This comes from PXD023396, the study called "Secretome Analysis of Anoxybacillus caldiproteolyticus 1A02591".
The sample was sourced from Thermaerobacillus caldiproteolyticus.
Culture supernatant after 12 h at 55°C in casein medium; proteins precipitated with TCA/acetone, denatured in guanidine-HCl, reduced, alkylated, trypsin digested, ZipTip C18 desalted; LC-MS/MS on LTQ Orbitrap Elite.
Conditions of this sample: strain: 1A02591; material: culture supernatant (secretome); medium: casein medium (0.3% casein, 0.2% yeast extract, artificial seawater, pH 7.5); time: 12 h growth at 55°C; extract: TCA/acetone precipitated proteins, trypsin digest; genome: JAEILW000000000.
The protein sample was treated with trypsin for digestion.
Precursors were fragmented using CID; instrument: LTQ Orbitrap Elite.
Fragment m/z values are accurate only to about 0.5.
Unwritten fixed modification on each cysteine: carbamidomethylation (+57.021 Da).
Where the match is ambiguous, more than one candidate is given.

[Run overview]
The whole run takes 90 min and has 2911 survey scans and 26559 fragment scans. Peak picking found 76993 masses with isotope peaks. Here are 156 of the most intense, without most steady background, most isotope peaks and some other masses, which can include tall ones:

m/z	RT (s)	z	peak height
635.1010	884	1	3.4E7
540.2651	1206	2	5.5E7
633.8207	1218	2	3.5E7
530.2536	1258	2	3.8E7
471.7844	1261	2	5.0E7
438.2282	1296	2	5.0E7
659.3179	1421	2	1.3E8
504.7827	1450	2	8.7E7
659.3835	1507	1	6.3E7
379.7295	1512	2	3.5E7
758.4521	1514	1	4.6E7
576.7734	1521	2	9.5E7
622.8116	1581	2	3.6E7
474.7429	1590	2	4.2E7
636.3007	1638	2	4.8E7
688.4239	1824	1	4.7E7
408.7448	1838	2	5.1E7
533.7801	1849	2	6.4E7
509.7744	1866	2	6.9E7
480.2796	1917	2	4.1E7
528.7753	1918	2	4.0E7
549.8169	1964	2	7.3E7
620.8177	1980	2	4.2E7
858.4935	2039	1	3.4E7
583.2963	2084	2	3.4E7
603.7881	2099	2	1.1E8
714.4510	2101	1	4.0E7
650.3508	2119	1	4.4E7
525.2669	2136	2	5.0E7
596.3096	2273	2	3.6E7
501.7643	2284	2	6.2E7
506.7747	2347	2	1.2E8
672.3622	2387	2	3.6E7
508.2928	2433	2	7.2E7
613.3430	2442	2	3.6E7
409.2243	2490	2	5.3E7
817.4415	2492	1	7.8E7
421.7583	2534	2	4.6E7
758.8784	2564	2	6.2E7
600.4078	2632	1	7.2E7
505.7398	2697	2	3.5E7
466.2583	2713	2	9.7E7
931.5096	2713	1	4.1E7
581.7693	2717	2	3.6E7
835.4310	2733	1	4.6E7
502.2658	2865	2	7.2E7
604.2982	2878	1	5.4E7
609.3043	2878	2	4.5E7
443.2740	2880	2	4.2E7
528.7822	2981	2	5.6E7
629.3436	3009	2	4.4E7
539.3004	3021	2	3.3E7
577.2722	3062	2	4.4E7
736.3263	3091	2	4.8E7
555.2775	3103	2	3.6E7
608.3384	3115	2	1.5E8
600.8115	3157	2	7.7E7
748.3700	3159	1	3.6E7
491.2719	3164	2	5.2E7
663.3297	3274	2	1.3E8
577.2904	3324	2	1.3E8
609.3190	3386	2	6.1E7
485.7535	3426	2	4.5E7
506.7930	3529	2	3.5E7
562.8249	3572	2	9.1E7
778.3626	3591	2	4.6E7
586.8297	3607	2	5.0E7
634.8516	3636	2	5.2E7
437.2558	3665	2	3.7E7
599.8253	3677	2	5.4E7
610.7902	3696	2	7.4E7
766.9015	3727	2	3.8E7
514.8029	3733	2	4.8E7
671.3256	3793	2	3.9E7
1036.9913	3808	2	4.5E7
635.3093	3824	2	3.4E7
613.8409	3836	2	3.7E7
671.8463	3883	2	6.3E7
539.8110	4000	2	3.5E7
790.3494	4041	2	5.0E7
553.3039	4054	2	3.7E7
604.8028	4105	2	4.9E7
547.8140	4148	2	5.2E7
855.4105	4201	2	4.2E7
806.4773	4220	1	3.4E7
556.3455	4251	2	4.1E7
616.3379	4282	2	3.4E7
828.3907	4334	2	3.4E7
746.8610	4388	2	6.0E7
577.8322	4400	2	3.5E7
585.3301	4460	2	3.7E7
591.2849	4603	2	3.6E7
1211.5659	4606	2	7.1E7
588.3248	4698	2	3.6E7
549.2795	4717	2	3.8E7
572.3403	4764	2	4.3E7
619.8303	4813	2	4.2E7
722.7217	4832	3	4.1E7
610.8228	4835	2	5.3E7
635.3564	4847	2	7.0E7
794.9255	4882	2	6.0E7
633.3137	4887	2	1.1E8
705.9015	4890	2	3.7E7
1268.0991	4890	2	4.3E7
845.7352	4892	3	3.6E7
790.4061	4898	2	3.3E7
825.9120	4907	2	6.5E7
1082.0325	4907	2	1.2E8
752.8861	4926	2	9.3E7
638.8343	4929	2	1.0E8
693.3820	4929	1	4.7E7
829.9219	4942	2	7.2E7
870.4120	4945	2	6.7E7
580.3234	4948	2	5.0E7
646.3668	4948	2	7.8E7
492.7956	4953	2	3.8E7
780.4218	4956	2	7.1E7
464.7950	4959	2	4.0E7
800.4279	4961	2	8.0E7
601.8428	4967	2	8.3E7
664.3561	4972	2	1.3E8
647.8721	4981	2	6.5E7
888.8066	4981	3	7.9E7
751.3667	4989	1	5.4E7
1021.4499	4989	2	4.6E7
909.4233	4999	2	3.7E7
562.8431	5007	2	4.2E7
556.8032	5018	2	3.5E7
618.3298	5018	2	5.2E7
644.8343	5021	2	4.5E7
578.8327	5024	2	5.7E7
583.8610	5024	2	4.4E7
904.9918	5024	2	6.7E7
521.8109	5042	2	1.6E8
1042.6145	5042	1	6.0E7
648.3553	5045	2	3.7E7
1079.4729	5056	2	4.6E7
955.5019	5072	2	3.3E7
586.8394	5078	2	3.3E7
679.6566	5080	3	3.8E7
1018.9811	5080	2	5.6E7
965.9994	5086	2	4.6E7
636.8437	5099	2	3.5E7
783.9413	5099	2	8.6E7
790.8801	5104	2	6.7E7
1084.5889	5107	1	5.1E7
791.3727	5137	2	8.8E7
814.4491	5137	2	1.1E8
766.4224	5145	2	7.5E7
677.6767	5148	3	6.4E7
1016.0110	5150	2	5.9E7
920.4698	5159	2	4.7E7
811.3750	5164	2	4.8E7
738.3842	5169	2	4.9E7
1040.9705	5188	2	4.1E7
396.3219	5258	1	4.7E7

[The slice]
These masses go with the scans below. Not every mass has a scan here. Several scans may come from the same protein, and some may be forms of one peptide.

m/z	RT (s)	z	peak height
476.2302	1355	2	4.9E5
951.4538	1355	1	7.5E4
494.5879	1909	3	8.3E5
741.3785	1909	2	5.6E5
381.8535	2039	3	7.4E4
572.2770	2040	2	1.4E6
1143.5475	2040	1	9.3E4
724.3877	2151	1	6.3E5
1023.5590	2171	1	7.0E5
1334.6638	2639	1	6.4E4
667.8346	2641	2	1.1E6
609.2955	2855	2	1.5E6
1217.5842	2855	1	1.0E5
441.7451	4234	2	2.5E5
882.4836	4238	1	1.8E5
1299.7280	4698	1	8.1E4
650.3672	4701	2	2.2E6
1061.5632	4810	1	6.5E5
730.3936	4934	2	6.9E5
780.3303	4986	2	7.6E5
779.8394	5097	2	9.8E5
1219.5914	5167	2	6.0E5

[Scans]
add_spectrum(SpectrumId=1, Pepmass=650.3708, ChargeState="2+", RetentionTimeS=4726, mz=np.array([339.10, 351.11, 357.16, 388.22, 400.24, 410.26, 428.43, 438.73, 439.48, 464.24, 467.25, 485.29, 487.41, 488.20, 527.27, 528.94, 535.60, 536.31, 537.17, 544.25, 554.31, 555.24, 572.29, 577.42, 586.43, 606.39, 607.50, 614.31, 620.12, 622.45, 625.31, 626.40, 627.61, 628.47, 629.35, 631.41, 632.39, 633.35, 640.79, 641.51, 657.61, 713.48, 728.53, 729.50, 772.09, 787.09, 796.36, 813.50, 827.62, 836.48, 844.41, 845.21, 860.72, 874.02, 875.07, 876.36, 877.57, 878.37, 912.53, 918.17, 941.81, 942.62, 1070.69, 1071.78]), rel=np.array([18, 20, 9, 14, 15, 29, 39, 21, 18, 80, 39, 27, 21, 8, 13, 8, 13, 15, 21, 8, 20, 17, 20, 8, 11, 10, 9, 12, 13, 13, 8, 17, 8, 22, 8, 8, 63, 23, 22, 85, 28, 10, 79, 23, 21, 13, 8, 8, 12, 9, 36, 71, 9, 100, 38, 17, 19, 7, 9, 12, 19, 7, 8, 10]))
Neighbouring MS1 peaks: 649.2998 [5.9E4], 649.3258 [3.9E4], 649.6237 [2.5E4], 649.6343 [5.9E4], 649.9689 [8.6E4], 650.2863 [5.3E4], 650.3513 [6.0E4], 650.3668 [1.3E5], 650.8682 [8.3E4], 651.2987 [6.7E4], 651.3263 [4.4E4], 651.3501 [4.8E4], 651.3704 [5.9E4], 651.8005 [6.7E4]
Peak identities: 388.22 -> y4; 487.41 -> y5 +V; 657.61 -> y7 +GI; 728.53 -> y8 +A; 827.62 -> y9 +V; 941.81 -> y10 +N; 1070.69 -> y11 +E; 586.43 -> y12^2 +T; 572.29 -> b6; 813.50 -> b9 +AGI; 912.53 -> b10 +V; 554.31 -> b6-H2O; 625.31 -> b7-H2O; 626.40 -> b7-NH3; 796.36 -> b9-NH3; 544.25 -> a6; 641.51 -> prec-H2O^2; 729.50 -> y8 isotope; 942.62 -> y10 isotope
Top candidate: AGTENVAGIVGLAK 0.90
From: cysteine desulfurase (HNR31_000356, A0A7V9Z3Y6, Thermaerobacillus caldiproteolyticus)

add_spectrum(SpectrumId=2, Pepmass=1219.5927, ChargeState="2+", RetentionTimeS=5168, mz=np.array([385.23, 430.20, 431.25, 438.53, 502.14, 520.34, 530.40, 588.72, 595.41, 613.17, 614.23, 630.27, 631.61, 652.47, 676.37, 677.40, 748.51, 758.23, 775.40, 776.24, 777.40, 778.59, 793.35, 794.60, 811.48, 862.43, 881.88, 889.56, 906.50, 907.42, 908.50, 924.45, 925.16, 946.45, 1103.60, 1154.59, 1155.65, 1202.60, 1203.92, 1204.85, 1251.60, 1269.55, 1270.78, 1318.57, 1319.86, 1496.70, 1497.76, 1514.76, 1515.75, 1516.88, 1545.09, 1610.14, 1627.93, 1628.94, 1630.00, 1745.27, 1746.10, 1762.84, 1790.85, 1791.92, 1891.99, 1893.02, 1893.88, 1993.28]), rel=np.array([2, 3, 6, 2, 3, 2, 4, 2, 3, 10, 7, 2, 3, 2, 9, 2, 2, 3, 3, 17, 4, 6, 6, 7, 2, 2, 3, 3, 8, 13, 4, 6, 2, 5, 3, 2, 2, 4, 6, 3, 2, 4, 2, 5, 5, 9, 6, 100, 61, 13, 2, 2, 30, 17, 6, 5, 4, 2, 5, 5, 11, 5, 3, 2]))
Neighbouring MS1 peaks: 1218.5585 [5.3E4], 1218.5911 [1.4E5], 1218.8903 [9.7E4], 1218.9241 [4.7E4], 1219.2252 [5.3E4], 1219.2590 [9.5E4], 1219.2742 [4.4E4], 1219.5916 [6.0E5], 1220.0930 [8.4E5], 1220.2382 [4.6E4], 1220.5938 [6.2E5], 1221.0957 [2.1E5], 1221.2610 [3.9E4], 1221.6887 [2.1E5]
Peak identities: 676.37 -> y6; 775.40 -> y7 +V; 889.56 -> y8 +N; 946.45 -> y9 +G; 1318.57 -> y12 +DEQ; 1514.76 -> y14 +PV; 1627.93 -> y15 +L; 1790.85 -> y16 +Y; 1891.99 -> y17 +T; 1155.65 -> y21^2; 811.48 -> b7; 924.45 -> b8 +L; 1762.84 -> b16; 1496.70 -> y14-H2O; 430.20 -> b4-H2O; 431.25 -> b4-NH3; 530.40 -> b5-NH3; 630.27 -> b6-H2O; 793.35 -> b7-H2O; 906.50 -> b8-H2O; 907.42 -> b8-NH3; 1103.60 -> b10-NH3; 677.40 -> y6 isotope; 908.50 -> b8-NH3 isotope; 1515.75 -> y14 isotope; 1628.94 -> y15 isotope; 1791.92 -> y16 isotope; 1893.02 -> y17 isotope
Top candidate: QGFDVTYLPVDEQGNVSLDDVK 0.99
From: cysteine desulfurase (HNR31_000356, A0A7V9Z3Y6, Thermaerobacillus caldiproteolyticus)

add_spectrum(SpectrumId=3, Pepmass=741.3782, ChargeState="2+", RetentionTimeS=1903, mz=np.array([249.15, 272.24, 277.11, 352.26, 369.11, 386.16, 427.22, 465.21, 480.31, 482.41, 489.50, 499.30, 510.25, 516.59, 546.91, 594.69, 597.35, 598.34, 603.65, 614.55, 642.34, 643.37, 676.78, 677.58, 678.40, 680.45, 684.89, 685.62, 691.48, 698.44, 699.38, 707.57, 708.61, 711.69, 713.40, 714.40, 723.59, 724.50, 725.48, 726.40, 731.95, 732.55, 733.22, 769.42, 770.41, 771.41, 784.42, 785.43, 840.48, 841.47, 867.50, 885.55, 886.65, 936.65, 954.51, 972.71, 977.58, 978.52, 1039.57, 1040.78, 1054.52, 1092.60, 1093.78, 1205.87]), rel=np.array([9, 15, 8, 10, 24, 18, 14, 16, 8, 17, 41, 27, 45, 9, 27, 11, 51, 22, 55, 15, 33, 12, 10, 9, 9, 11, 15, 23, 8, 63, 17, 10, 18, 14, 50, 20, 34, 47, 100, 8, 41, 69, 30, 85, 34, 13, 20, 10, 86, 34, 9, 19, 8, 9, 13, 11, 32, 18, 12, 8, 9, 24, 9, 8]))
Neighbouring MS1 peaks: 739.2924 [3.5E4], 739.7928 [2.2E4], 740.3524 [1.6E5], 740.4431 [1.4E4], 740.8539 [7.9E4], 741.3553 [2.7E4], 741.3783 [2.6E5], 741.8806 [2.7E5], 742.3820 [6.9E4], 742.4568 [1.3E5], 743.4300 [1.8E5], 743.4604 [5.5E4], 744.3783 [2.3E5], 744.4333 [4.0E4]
Peak identities: 510.25 -> y4; 597.35 -> y5 +S; 698.44 -> y6 +T; 769.42 -> y7 +A; 840.48 -> y8 +A; 977.58 -> y9 +H; 489.50 -> y9^2; 1092.60 -> y10 +D; 546.91 -> y10^2; 603.65 -> y11^2 +L; 684.89 -> y12^2 +Y; 277.11 -> b2 +IY; 642.34 -> b5 +LDH; 713.40 -> b6 +A; 784.42 -> b7 +A; 885.55 -> b8 +T; 480.31 -> y9-H2O^2; 867.50 -> b8-H2O; 954.51 -> b9-H2O; 249.15 -> a2; 732.55 -> prec-H2O^2; 733.22 -> prec-NH3^2; 598.34 -> y5 isotope; 643.37 -> b5 isotope; 699.38 -> y6 isotope; 714.40 -> b6 isotope; 770.41 -> y7 isotope; 785.43 -> b7 isotope; 841.47 -> y8 isotope; 886.65 -> b8 isotope; 978.52 -> y9 isotope; 1093.78 -> y10 isotope
Top candidate: IYLDHAATSPTHR 0.99
From: cysteine desulfurase (HNR31_000356, A0A7V9Z3Y6, Thermaerobacillus caldiproteolyticus)

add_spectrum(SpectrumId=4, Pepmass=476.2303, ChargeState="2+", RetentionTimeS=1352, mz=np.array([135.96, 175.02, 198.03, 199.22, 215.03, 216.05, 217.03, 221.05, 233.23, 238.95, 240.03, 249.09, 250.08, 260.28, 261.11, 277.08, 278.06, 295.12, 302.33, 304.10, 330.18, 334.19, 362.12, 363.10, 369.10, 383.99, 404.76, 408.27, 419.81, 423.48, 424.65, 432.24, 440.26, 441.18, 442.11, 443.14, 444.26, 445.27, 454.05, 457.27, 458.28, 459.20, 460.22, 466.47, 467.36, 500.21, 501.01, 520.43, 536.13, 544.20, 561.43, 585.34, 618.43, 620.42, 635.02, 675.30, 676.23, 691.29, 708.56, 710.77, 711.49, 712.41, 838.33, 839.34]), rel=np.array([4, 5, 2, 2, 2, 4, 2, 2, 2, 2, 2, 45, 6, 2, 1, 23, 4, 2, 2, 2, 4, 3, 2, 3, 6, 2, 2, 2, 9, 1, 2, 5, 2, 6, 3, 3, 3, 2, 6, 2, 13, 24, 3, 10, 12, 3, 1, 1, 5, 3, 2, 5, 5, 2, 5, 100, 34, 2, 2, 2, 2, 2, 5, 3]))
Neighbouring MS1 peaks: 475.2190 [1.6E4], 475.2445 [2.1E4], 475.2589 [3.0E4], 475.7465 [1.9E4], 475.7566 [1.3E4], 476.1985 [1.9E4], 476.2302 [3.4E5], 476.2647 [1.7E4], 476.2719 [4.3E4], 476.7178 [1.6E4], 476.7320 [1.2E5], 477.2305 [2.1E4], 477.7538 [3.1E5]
Peak identities: 175.02 -> y1 +R; 432.24 -> y3 +QE; 675.30 -> y6 +GGE; 838.33 -> y7 +Y; 419.81 -> y7^2; 277.08 -> b2 +LY; 334.19 -> b3 +G; 544.20 -> y4-NH3; 249.09 -> a2; 467.36 -> prec-H2O^2; 676.23 -> y6 isotope; 839.34 -> y7 isotope
Top candidate: LYGGEQER 0.99
From: cysteine desulfurase (HNR31_000356, A0A7V9Z3Y6, Thermaerobacillus caldiproteolyticus)

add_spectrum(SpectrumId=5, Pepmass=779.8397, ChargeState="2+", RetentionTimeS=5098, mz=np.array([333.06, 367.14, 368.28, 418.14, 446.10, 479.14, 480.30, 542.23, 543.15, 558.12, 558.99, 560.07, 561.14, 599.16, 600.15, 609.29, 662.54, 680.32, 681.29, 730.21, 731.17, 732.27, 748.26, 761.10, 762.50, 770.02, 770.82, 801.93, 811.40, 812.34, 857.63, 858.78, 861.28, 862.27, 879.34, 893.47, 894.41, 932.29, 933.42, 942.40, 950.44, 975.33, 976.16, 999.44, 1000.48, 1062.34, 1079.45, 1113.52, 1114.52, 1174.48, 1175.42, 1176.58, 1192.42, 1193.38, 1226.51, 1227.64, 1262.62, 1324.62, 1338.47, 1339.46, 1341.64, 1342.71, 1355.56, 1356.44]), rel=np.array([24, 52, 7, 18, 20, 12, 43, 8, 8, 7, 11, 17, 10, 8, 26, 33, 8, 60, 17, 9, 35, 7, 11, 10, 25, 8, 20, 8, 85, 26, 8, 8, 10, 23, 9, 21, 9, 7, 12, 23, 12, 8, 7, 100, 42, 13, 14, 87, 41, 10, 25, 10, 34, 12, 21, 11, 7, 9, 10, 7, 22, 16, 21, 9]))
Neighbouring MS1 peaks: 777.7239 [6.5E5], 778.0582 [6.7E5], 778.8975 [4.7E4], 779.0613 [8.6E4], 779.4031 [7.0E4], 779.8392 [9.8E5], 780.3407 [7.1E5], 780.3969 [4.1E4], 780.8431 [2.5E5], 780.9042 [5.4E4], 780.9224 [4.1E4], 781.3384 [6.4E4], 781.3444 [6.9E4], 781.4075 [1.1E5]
Peak identities: 367.14 -> y3 +YGK; 480.30 -> y4 +I; 609.29 -> y5 +E; 680.32 -> y6 +A; 811.40 -> y7 +M; 942.40 -> y8 +M; 999.44 -> y9 +G; 1113.52 -> y10 +N; 1226.51 -> y11 +L; 1341.64 -> y12 +D; 333.06 -> b3 +GCD; 446.10 -> b4 +L; 560.07 -> b5 +N; 748.26 -> b7 +GM; 879.34 -> b8 +M; 950.44 -> b9 +A; 1079.45 -> b10 +E; 1192.42 -> b11 +I; 1355.56 -> b12 +Y; 542.23 -> b5-H2O; 543.15 -> b5-NH3; 599.16 -> b6-H2O; 600.15 -> b6-NH3; 730.21 -> b7-H2O; 861.28 -> b8-H2O; 862.27 -> b8-NH3; 932.29 -> b9-H2O; 1062.34 -> b10-NH3; 1174.48 -> b11-H2O; 1175.42 -> b11-NH3; 1338.47 -> b12-NH3; 418.14 -> a4; 770.82 -> prec-H2O^2; 368.28 -> y3 isotope; 681.29 -> y6 isotope; 812.34 -> y7 isotope; 1000.48 -> y9 isotope; 1114.52 -> y10 isotope; 1176.58 -> b11-NH3 isotope; 1193.38 -> b11 isotope; 1227.64 -> y11 isotope; 1339.46 -> b12-NH3 isotope; 1342.71 -> y12 isotope; 1356.44 -> b12 isotope
Top candidate: GCDLNGMMAEIYGK 0.99
From: Pyruvate dehydrogenase E1 component alpha subunit (HNR31_002864, A0A7W0C0W6, Thermaerobacillus caldiproteolyticus)

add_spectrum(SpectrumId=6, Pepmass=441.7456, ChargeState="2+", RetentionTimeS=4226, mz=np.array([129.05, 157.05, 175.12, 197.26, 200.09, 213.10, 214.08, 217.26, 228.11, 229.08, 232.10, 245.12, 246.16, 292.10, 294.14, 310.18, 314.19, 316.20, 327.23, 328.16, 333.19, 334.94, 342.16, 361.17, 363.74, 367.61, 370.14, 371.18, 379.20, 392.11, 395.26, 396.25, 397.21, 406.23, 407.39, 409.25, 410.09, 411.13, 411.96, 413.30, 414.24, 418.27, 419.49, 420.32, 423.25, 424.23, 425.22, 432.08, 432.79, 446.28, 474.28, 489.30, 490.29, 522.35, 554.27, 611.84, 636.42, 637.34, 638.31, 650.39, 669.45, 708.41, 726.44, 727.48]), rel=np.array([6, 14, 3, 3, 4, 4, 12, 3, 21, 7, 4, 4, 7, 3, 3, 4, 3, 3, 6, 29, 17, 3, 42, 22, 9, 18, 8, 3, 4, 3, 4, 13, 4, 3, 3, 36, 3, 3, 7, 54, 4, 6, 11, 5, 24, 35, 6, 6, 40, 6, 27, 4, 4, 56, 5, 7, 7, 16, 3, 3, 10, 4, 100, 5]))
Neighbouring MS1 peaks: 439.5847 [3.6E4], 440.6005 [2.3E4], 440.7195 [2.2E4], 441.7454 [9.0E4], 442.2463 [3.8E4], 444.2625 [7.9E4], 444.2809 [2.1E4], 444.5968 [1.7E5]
Peak identities: 175.12 -> y1 +R; 246.16 -> y2 +A; 409.25 -> y3 +Y; 522.35 -> y4 +L; 669.45 -> y5 +F; 726.44 -> y6 +G; 363.74 -> y6^2; 413.30 -> y7^2 +V; 157.05 -> b2 +GV; 214.08 -> b3 +G; 361.17 -> b4 +F; 474.28 -> b5 +L; 637.34 -> b6 +Y; 708.41 -> b7 +A; 228.11 -> y2-H2O; 129.05 -> a2; 333.19 -> a4; 446.28 -> a5; 432.79 -> prec-H2O^2; 410.09 -> y3 isotope; 638.31 -> b6 isotope; 727.48 -> y6 isotope
Top candidate: GVGFLYAR 0.99
From: cysteine desulfurase (HNR31_000356, A0A7V9Z3Y6, Thermaerobacillus caldiproteolyticus)

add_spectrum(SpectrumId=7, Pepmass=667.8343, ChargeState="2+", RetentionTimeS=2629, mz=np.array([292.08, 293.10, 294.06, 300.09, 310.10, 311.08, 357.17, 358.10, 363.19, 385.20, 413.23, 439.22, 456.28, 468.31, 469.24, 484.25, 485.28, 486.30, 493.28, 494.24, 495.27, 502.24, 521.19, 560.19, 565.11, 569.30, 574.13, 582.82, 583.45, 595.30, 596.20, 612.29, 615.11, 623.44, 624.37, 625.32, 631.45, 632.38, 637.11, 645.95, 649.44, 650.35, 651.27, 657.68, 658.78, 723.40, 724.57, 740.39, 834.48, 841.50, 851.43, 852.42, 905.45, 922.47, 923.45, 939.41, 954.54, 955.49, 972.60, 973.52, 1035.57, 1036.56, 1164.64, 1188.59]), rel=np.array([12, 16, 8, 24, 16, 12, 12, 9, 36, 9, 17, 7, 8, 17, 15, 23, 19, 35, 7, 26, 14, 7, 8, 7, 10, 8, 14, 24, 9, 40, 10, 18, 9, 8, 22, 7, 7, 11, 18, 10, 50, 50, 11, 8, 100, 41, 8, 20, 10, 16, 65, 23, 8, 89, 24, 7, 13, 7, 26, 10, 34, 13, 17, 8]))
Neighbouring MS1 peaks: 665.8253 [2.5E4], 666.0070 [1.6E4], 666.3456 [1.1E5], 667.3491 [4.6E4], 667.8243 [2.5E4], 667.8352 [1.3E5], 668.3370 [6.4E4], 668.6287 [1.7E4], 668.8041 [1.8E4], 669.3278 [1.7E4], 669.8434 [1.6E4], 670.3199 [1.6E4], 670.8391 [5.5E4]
Peak identities: 363.19 -> y3 +SEK; 494.24 -> y4 +M; 595.30 -> y5 +T; 723.40 -> y6 +Q; 851.43 -> y7 +Q; 922.47 -> y8 +A; 1035.57 -> y9 +I; 1164.64 -> y10 +E; 582.82 -> y10^2; 632.38 -> y11^2 +V; 300.09 -> b3 +AVE; 413.23 -> b4 +I; 484.25 -> b5 +A; 612.29 -> b6 +Q; 740.39 -> b7 +Q; 841.50 -> b8 +T; 972.60 -> b9 +M; 1188.59 -> b11 +SE; 905.45 -> y8-NH3; 954.54 -> b9-H2O; 385.20 -> a4; 456.28 -> a5; 658.78 -> prec-H2O^2; 596.20 -> y5 isotope; 724.57 -> y6 isotope; 852.42 -> y7 isotope; 923.45 -> y8 isotope; 973.52 -> b9 isotope; 1036.56 -> y9 isotope
Top candidate: AVEIAQQTMSEK 0.99
From: cysteine desulfurase (HNR31_000356, A0A7V9Z3Y6, Thermaerobacillus caldiproteolyticus)

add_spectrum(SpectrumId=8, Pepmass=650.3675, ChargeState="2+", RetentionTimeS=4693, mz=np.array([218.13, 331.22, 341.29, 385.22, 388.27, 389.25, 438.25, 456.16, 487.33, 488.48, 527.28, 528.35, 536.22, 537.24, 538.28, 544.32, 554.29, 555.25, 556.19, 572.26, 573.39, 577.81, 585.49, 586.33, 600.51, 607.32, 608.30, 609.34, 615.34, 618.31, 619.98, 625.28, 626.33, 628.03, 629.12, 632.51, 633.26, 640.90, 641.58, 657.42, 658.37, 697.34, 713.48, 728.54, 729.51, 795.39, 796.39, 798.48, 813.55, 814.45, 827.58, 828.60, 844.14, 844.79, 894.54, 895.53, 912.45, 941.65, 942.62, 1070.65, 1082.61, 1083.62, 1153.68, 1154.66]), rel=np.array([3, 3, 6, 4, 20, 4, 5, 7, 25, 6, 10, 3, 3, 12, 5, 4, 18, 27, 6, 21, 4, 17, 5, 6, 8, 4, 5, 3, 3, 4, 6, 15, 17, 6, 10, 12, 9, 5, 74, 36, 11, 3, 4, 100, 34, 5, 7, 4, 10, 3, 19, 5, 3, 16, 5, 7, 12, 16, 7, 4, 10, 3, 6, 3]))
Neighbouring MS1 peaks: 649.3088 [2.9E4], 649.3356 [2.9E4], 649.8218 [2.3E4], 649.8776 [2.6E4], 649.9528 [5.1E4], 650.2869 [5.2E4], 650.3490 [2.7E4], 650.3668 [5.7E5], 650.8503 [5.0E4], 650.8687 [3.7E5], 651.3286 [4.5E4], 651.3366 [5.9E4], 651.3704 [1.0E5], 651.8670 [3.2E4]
The same precursor as scan 1. Recurring here: that scan's y4, y5, y7, y8, y9, y10, y11 and y12^2.
Peak identities: 218.13 -> y2 +AK; 388.27 -> y4 +GL; 487.33 -> y5 +V; 600.51 -> y6 +I; 657.42 -> y7 +G; 728.54 -> y8 +A; 827.58 -> y9 +V; 941.65 -> y10 +N; 1070.65 -> y11 +E; 586.33 -> y12^2 +T; 572.26 -> b6; 813.55 -> b9 +AGI; 912.45 -> b10 +V; 1082.61 -> b12 +GL; 341.29 -> b4-H2O; 456.16 -> b5-NH3; 554.29 -> b6-H2O; 555.25 -> b6-NH3; 625.28 -> b7-H2O; 626.33 -> b7-NH3; 795.39 -> b9-H2O; 796.39 -> b9-NH3; 894.54 -> b10-H2O; 895.53 -> b10-NH3; 544.32 -> a6; 641.58 -> prec-H2O^2; 389.25 -> y4 isotope; 488.48 -> y5 isotope; 556.19 -> b6-NH3 isotope; 573.39 -> b6 isotope; 658.37 -> y7 isotope; 729.51 -> y8 isotope; 814.45 -> b9 isotope; 828.60 -> y9 isotope; 942.62 -> y10 isotope; 1083.62 -> b12 isotope
Top candidate: AGTENVAGIVGLAK 0.99
From: cysteine desulfurase (HNR31_000356, A0A7V9Z3Y6, Thermaerobacillus caldiproteolyticus)

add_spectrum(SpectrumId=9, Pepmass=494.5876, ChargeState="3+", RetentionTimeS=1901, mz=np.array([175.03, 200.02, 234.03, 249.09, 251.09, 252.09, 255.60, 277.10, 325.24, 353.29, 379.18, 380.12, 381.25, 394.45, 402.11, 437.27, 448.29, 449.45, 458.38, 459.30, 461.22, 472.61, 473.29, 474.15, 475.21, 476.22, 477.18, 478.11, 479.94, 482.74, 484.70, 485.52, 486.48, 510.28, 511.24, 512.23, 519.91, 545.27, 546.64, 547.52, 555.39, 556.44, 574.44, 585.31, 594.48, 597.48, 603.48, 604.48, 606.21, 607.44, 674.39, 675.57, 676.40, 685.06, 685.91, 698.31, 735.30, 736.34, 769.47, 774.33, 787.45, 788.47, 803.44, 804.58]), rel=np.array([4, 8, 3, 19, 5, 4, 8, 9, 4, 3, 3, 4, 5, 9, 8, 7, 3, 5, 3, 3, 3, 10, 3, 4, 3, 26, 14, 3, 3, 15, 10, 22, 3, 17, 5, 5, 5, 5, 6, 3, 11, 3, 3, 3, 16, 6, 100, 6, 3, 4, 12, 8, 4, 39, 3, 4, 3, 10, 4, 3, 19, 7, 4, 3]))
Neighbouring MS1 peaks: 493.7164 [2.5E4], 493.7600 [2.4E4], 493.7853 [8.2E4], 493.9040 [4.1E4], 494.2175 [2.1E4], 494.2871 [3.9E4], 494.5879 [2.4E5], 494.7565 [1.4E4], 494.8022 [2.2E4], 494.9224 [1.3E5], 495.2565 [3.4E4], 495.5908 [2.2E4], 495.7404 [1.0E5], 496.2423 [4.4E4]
Same neutral mass as scan 3, at another charge and at about the same time. Shared peaks include that scan's b2, y4, y6, y7, y11^2 and y12^2.
Peak identities: 175.03 -> y1 +R; 510.28 -> y4 +PTH; 698.31 -> y6 +TS; 769.47 -> y7 +A; 603.48 -> y11^2; 685.06 -> y12^2 +Y; 277.10 -> b2 +IY; 594.48 -> y11-H2O^2; 249.09 -> a2; 511.24 -> y4 isotope
Top candidate: IYLDHAATSPTHR 0.99
From: cysteine desulfurase (HNR31_000356, A0A7V9Z3Y6, Thermaerobacillus caldiproteolyticus)

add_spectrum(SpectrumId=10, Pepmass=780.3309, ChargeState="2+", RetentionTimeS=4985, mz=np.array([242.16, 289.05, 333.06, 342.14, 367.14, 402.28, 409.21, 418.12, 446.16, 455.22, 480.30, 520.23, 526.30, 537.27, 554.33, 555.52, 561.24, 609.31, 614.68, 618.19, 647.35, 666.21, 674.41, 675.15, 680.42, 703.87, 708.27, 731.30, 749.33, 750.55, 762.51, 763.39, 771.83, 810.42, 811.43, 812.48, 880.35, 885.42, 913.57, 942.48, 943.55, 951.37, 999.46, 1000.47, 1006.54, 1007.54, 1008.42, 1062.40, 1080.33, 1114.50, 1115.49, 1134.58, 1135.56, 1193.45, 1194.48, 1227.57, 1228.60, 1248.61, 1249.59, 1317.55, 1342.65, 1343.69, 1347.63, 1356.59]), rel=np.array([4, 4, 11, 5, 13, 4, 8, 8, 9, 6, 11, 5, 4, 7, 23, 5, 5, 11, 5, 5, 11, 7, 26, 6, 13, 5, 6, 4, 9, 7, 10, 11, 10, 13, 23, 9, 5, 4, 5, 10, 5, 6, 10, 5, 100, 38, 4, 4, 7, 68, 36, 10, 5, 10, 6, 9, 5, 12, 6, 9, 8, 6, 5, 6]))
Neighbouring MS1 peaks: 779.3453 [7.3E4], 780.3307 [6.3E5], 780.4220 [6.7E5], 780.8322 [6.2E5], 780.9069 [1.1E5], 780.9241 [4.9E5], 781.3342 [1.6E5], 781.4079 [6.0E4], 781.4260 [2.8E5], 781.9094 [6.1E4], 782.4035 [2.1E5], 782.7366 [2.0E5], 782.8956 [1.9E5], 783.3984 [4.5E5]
Compared with scan 5, this peptide measures about 0.98 Da heavier. Recurring here: that scan's b4, y3, y4, y5, y6, y7, y8 and y9.
Peak identities: 367.14 -> y3 +YGK; 480.30 -> y4 +I; 609.31 -> y5 +E; 680.42 -> y6 +A; 811.43 -> y7 +M; 942.48 -> y8 +M; 999.46 -> y9 +G; 1114.50 -> y10 +N(+0.98); 1227.57 -> y11 +L; 1342.65 -> y12 +D; 333.06 -> b3 +GCD; 446.16 -> b4 +L; 561.24 -> b5 +N(+0.98); 618.19 -> b6 +G; 749.33 -> b7 +M; 880.35 -> b8 +M; 951.37 -> b9 +A; 1080.33 -> b10 +E; 1193.45 -> b11 +I; 1356.59 -> b12 +Y; 731.30 -> b7-H2O; 1062.40 -> b10-H2O; 418.12 -> a4; 812.48 -> y7 isotope; 943.55 -> y8 isotope; 1000.47 -> y9 isotope; 1115.49 -> y10 isotope; 1194.48 -> b11 isotope; 1228.60 -> y11 isotope; 1343.69 -> y12 isotope
Top candidate: GCDLN(+0.98)GMMAEIYGK 0.99
From: Pyruvate dehydrogenase E1 component alpha subunit (HNR31_002864, A0A7W0C0W6, Thermaerobacillus caldiproteolyticus)

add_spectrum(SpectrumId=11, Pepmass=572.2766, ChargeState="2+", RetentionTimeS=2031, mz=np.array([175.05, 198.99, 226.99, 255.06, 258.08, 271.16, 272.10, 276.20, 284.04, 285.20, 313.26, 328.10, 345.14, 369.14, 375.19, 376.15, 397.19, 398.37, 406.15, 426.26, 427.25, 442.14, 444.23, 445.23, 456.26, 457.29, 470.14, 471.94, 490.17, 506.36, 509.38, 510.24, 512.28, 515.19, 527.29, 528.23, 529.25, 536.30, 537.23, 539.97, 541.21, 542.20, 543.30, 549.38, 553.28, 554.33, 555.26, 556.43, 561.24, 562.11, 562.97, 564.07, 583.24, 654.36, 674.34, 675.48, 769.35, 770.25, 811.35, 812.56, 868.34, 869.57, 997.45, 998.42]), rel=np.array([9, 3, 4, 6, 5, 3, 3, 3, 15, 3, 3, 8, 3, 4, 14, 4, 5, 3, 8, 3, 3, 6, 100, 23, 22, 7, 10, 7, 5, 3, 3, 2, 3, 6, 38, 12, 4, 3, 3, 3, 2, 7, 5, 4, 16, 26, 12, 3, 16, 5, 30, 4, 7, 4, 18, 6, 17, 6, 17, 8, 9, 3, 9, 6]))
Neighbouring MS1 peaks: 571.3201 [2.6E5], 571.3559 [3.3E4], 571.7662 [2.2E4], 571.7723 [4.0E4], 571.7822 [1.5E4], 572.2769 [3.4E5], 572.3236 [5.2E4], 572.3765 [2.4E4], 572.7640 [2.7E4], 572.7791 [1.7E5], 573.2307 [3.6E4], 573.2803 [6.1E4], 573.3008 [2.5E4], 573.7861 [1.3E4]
Peak identities: 276.20 -> y2 +EK; 375.19 -> y3 +V; 490.17 -> y4 +D; 561.24 -> y5 +A; 674.34 -> y6 +I; 811.35 -> y7 +H; 406.15 -> y7^2; 515.19 -> y9^2 +SM; 470.14 -> b5; 583.24 -> b6 +I; 654.36 -> b7 +A; 769.35 -> b8 +D; 868.34 -> b9 +V; 997.45 -> b10 +E; 258.08 -> y2-H2O; 442.14 -> a5; 562.97 -> prec-H2O^2; 376.15 -> y3 isotope; 562.11 -> y5 isotope; 675.48 -> y6 isotope; 770.25 -> b8 isotope; 998.42 -> b10 isotope
Top candidate: GGSMHIADVEK 0.99
From: Pyruvate dehydrogenase E1 component alpha subunit (HNR31_002864, A0A7W0C0W6, Thermaerobacillus caldiproteolyticus)

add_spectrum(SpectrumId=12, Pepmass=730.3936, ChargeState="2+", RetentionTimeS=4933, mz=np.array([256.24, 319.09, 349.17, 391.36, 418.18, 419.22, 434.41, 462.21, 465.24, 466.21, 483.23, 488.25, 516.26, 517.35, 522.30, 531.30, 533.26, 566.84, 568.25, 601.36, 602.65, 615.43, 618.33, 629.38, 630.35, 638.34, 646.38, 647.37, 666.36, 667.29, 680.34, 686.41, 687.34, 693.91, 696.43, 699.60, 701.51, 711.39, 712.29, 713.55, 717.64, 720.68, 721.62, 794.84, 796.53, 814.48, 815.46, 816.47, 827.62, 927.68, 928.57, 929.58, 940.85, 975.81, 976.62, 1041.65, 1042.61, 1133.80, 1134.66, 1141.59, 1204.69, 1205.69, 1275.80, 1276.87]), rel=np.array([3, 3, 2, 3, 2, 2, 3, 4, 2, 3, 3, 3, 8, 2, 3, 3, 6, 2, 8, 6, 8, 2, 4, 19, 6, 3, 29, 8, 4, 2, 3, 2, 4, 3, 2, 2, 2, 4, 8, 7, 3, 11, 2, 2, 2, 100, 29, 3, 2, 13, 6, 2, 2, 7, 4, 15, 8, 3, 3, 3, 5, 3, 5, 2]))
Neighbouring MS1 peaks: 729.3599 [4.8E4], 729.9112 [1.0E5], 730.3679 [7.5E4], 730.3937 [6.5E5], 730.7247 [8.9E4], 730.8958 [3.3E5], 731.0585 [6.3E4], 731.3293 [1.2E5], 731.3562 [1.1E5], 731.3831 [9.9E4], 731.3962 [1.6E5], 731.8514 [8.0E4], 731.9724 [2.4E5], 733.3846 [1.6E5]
Peak identities: 319.09 -> y3 +DGK; 418.18 -> y4 +V; 531.30 -> y5 +I; 814.48 -> y8 +PGE; 927.68 -> y9 +I; 1041.65 -> y10 +N; 1204.69 -> y11 +Y; 1275.80 -> y12 +A; 256.24 -> b3 +AIA; 419.22 -> b4 +Y; 533.26 -> b5 +N; 646.38 -> b6 +I; 1042.61 -> b10; 1141.59 -> b11 +V; 796.53 -> y8-H2O; 516.26 -> b5-NH3; 629.38 -> b6-NH3; 391.36 -> a4; 618.33 -> a6; 517.35 -> b5-NH3 isotope; 630.35 -> b6-NH3 isotope; 647.37 -> b6 isotope; 815.46 -> y8 isotope; 928.57 -> y9 isotope; 1205.69 -> y11 isotope; 1276.87 -> y12 isotope
Top candidate: AIAYNIPGEIVDGK 0.99
From: Pyruvate dehydrogenase E1 component alpha subunit (HNR31_002864, A0A7W0C0W6, Thermaerobacillus caldiproteolyticus)

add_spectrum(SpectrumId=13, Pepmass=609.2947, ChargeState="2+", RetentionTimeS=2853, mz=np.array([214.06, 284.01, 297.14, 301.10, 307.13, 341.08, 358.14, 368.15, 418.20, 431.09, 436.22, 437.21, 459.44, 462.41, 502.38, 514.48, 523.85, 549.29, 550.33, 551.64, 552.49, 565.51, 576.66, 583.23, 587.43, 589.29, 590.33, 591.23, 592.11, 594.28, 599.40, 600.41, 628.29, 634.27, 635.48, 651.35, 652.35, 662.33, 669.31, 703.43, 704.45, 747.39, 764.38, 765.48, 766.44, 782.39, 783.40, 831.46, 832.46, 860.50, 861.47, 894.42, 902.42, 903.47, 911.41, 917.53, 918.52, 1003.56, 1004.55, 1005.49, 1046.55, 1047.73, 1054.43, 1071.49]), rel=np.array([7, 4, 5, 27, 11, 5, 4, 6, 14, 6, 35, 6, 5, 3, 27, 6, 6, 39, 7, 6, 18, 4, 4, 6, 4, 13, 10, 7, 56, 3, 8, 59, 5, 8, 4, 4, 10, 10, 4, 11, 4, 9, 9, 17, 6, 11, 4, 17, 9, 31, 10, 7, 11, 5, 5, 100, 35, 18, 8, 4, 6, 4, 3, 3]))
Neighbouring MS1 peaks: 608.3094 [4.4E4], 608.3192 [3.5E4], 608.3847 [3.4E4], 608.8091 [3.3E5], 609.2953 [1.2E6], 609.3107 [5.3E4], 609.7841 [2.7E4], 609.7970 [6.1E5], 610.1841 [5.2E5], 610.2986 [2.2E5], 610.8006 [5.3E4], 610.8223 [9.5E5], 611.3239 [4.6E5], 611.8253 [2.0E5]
Peak identities: 307.13 -> y2 +CK; 436.22 -> y3 +E; 549.29 -> y4 +I; 662.33 -> y5 +L; 860.50 -> y7 +PT; 917.53 -> y8 +G; 459.44 -> y8^2; 1046.55 -> y9 +E; 523.85 -> y9^2; 552.49 -> y10^2 +G; 301.10 -> b3 +NGE; 358.14 -> b4 +G; 669.31 -> b7 +PTL; 782.39 -> b8 +I; 911.41 -> b9 +E; 1071.49 -> b10 +C; 418.20 -> y3-H2O; 284.01 -> b3-NH3; 341.08 -> b4-NH3; 651.35 -> b7-H2O; 652.35 -> b7-NH3; 764.38 -> b8-H2O; 765.48 -> b8-NH3; 894.42 -> b9-NH3; 1054.43 -> b10-NH3; 600.41 -> prec-H2O^2; 550.33 -> y4 isotope; 766.44 -> b8-NH3 isotope; 783.40 -> b8 isotope; 861.47 -> y7 isotope; 918.52 -> y8 isotope; 1047.73 -> y9 isotope
Top candidate: NGEGPTLIECK 0.99
From: Pyruvate dehydrogenase E1 component alpha subunit (HNR31_002864, A0A7W0C0W6, Thermaerobacillus caldiproteolyticus)

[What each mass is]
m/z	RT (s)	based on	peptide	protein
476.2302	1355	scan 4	LYGGEQER	cysteine desulfurase (A0A7V9Z3Y6)
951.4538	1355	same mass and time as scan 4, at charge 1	LYGGEQER	cysteine desulfurase (A0A7V9Z3Y6)
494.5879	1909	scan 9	IYLDHAATSPTHR	cysteine desulfurase (A0A7V9Z3Y6)
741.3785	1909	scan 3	IYLDHAATSPTHR	cysteine desulfurase (A0A7V9Z3Y6)
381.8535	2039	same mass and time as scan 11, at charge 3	GGSMHIADVEK	Pyruvate dehydrogenase E1 component alpha subunit (A0A7W0C0W6)
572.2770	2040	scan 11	GGSMHIADVEK	Pyruvate dehydrogenase E1 component alpha subunit (A0A7W0C0W6)
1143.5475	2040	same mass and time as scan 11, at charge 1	GGSMHIADVEK	Pyruvate dehydrogenase E1 component alpha subunit (A0A7W0C0W6)
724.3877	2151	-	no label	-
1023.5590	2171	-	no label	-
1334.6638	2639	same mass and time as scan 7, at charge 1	AVEIAQQTMSEK	cysteine desulfurase (A0A7V9Z3Y6)
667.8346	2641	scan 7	AVEIAQQTMSEK	cysteine desulfurase (A0A7V9Z3Y6)
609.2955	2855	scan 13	NGEGPTLIECK	Pyruvate dehydrogenase E1 component alpha subunit (A0A7W0C0W6)
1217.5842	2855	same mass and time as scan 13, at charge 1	NGEGPTLIECK	Pyruvate dehydrogenase E1 component alpha subunit (A0A7W0C0W6)
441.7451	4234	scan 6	GVGFLYAR	cysteine desulfurase (A0A7V9Z3Y6)
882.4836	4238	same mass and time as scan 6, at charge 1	GVGFLYAR	cysteine desulfurase (A0A7V9Z3Y6)
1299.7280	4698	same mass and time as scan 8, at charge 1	AGTENVAGIVGLAK	cysteine desulfurase (A0A7V9Z3Y6)
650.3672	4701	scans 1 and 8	AGTENVAGIVGLAK	cysteine desulfurase (A0A7V9Z3Y6)
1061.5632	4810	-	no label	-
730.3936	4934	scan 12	AIAYNIPGEIVDGK	Pyruvate dehydrogenase E1 component alpha subunit (A0A7W0C0W6)
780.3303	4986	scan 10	GCDLN(+0.98)GMMAEIYGK	Pyruvate dehydrogenase E1 component alpha subunit (A0A7W0C0W6)
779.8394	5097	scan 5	GCDLNGMMAEIYGK	Pyruvate dehydrogenase E1 component alpha subunit (A0A7W0C0W6)
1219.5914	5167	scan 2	QGFDVTYLPVDEQGNVSLDDVK	cysteine desulfurase (A0A7V9Z3Y6)

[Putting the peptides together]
- Scans 1, 2, 3, 4, 6, 7, 8 and 9: 6 peptides of cysteine desulfurase (HNR31_000356, A0A7V9Z3Y6, Thermaerobacillus caldiproteolyticus). These scans cover residues 4-16, 113-134, 208-215, 224-231 and 235-260 of its 381 residues.
- Scans 5, 10, 11, 12 and 13: 4 peptides of Pyruvate dehydrogenase E1 component alpha subunit (HNR31_002864, A0A7W0C0W6, Thermaerobacillus caldiproteolyticus). These scans cover residues 83-96, 105-115, 203-216 and 234-244 of its 331 residues.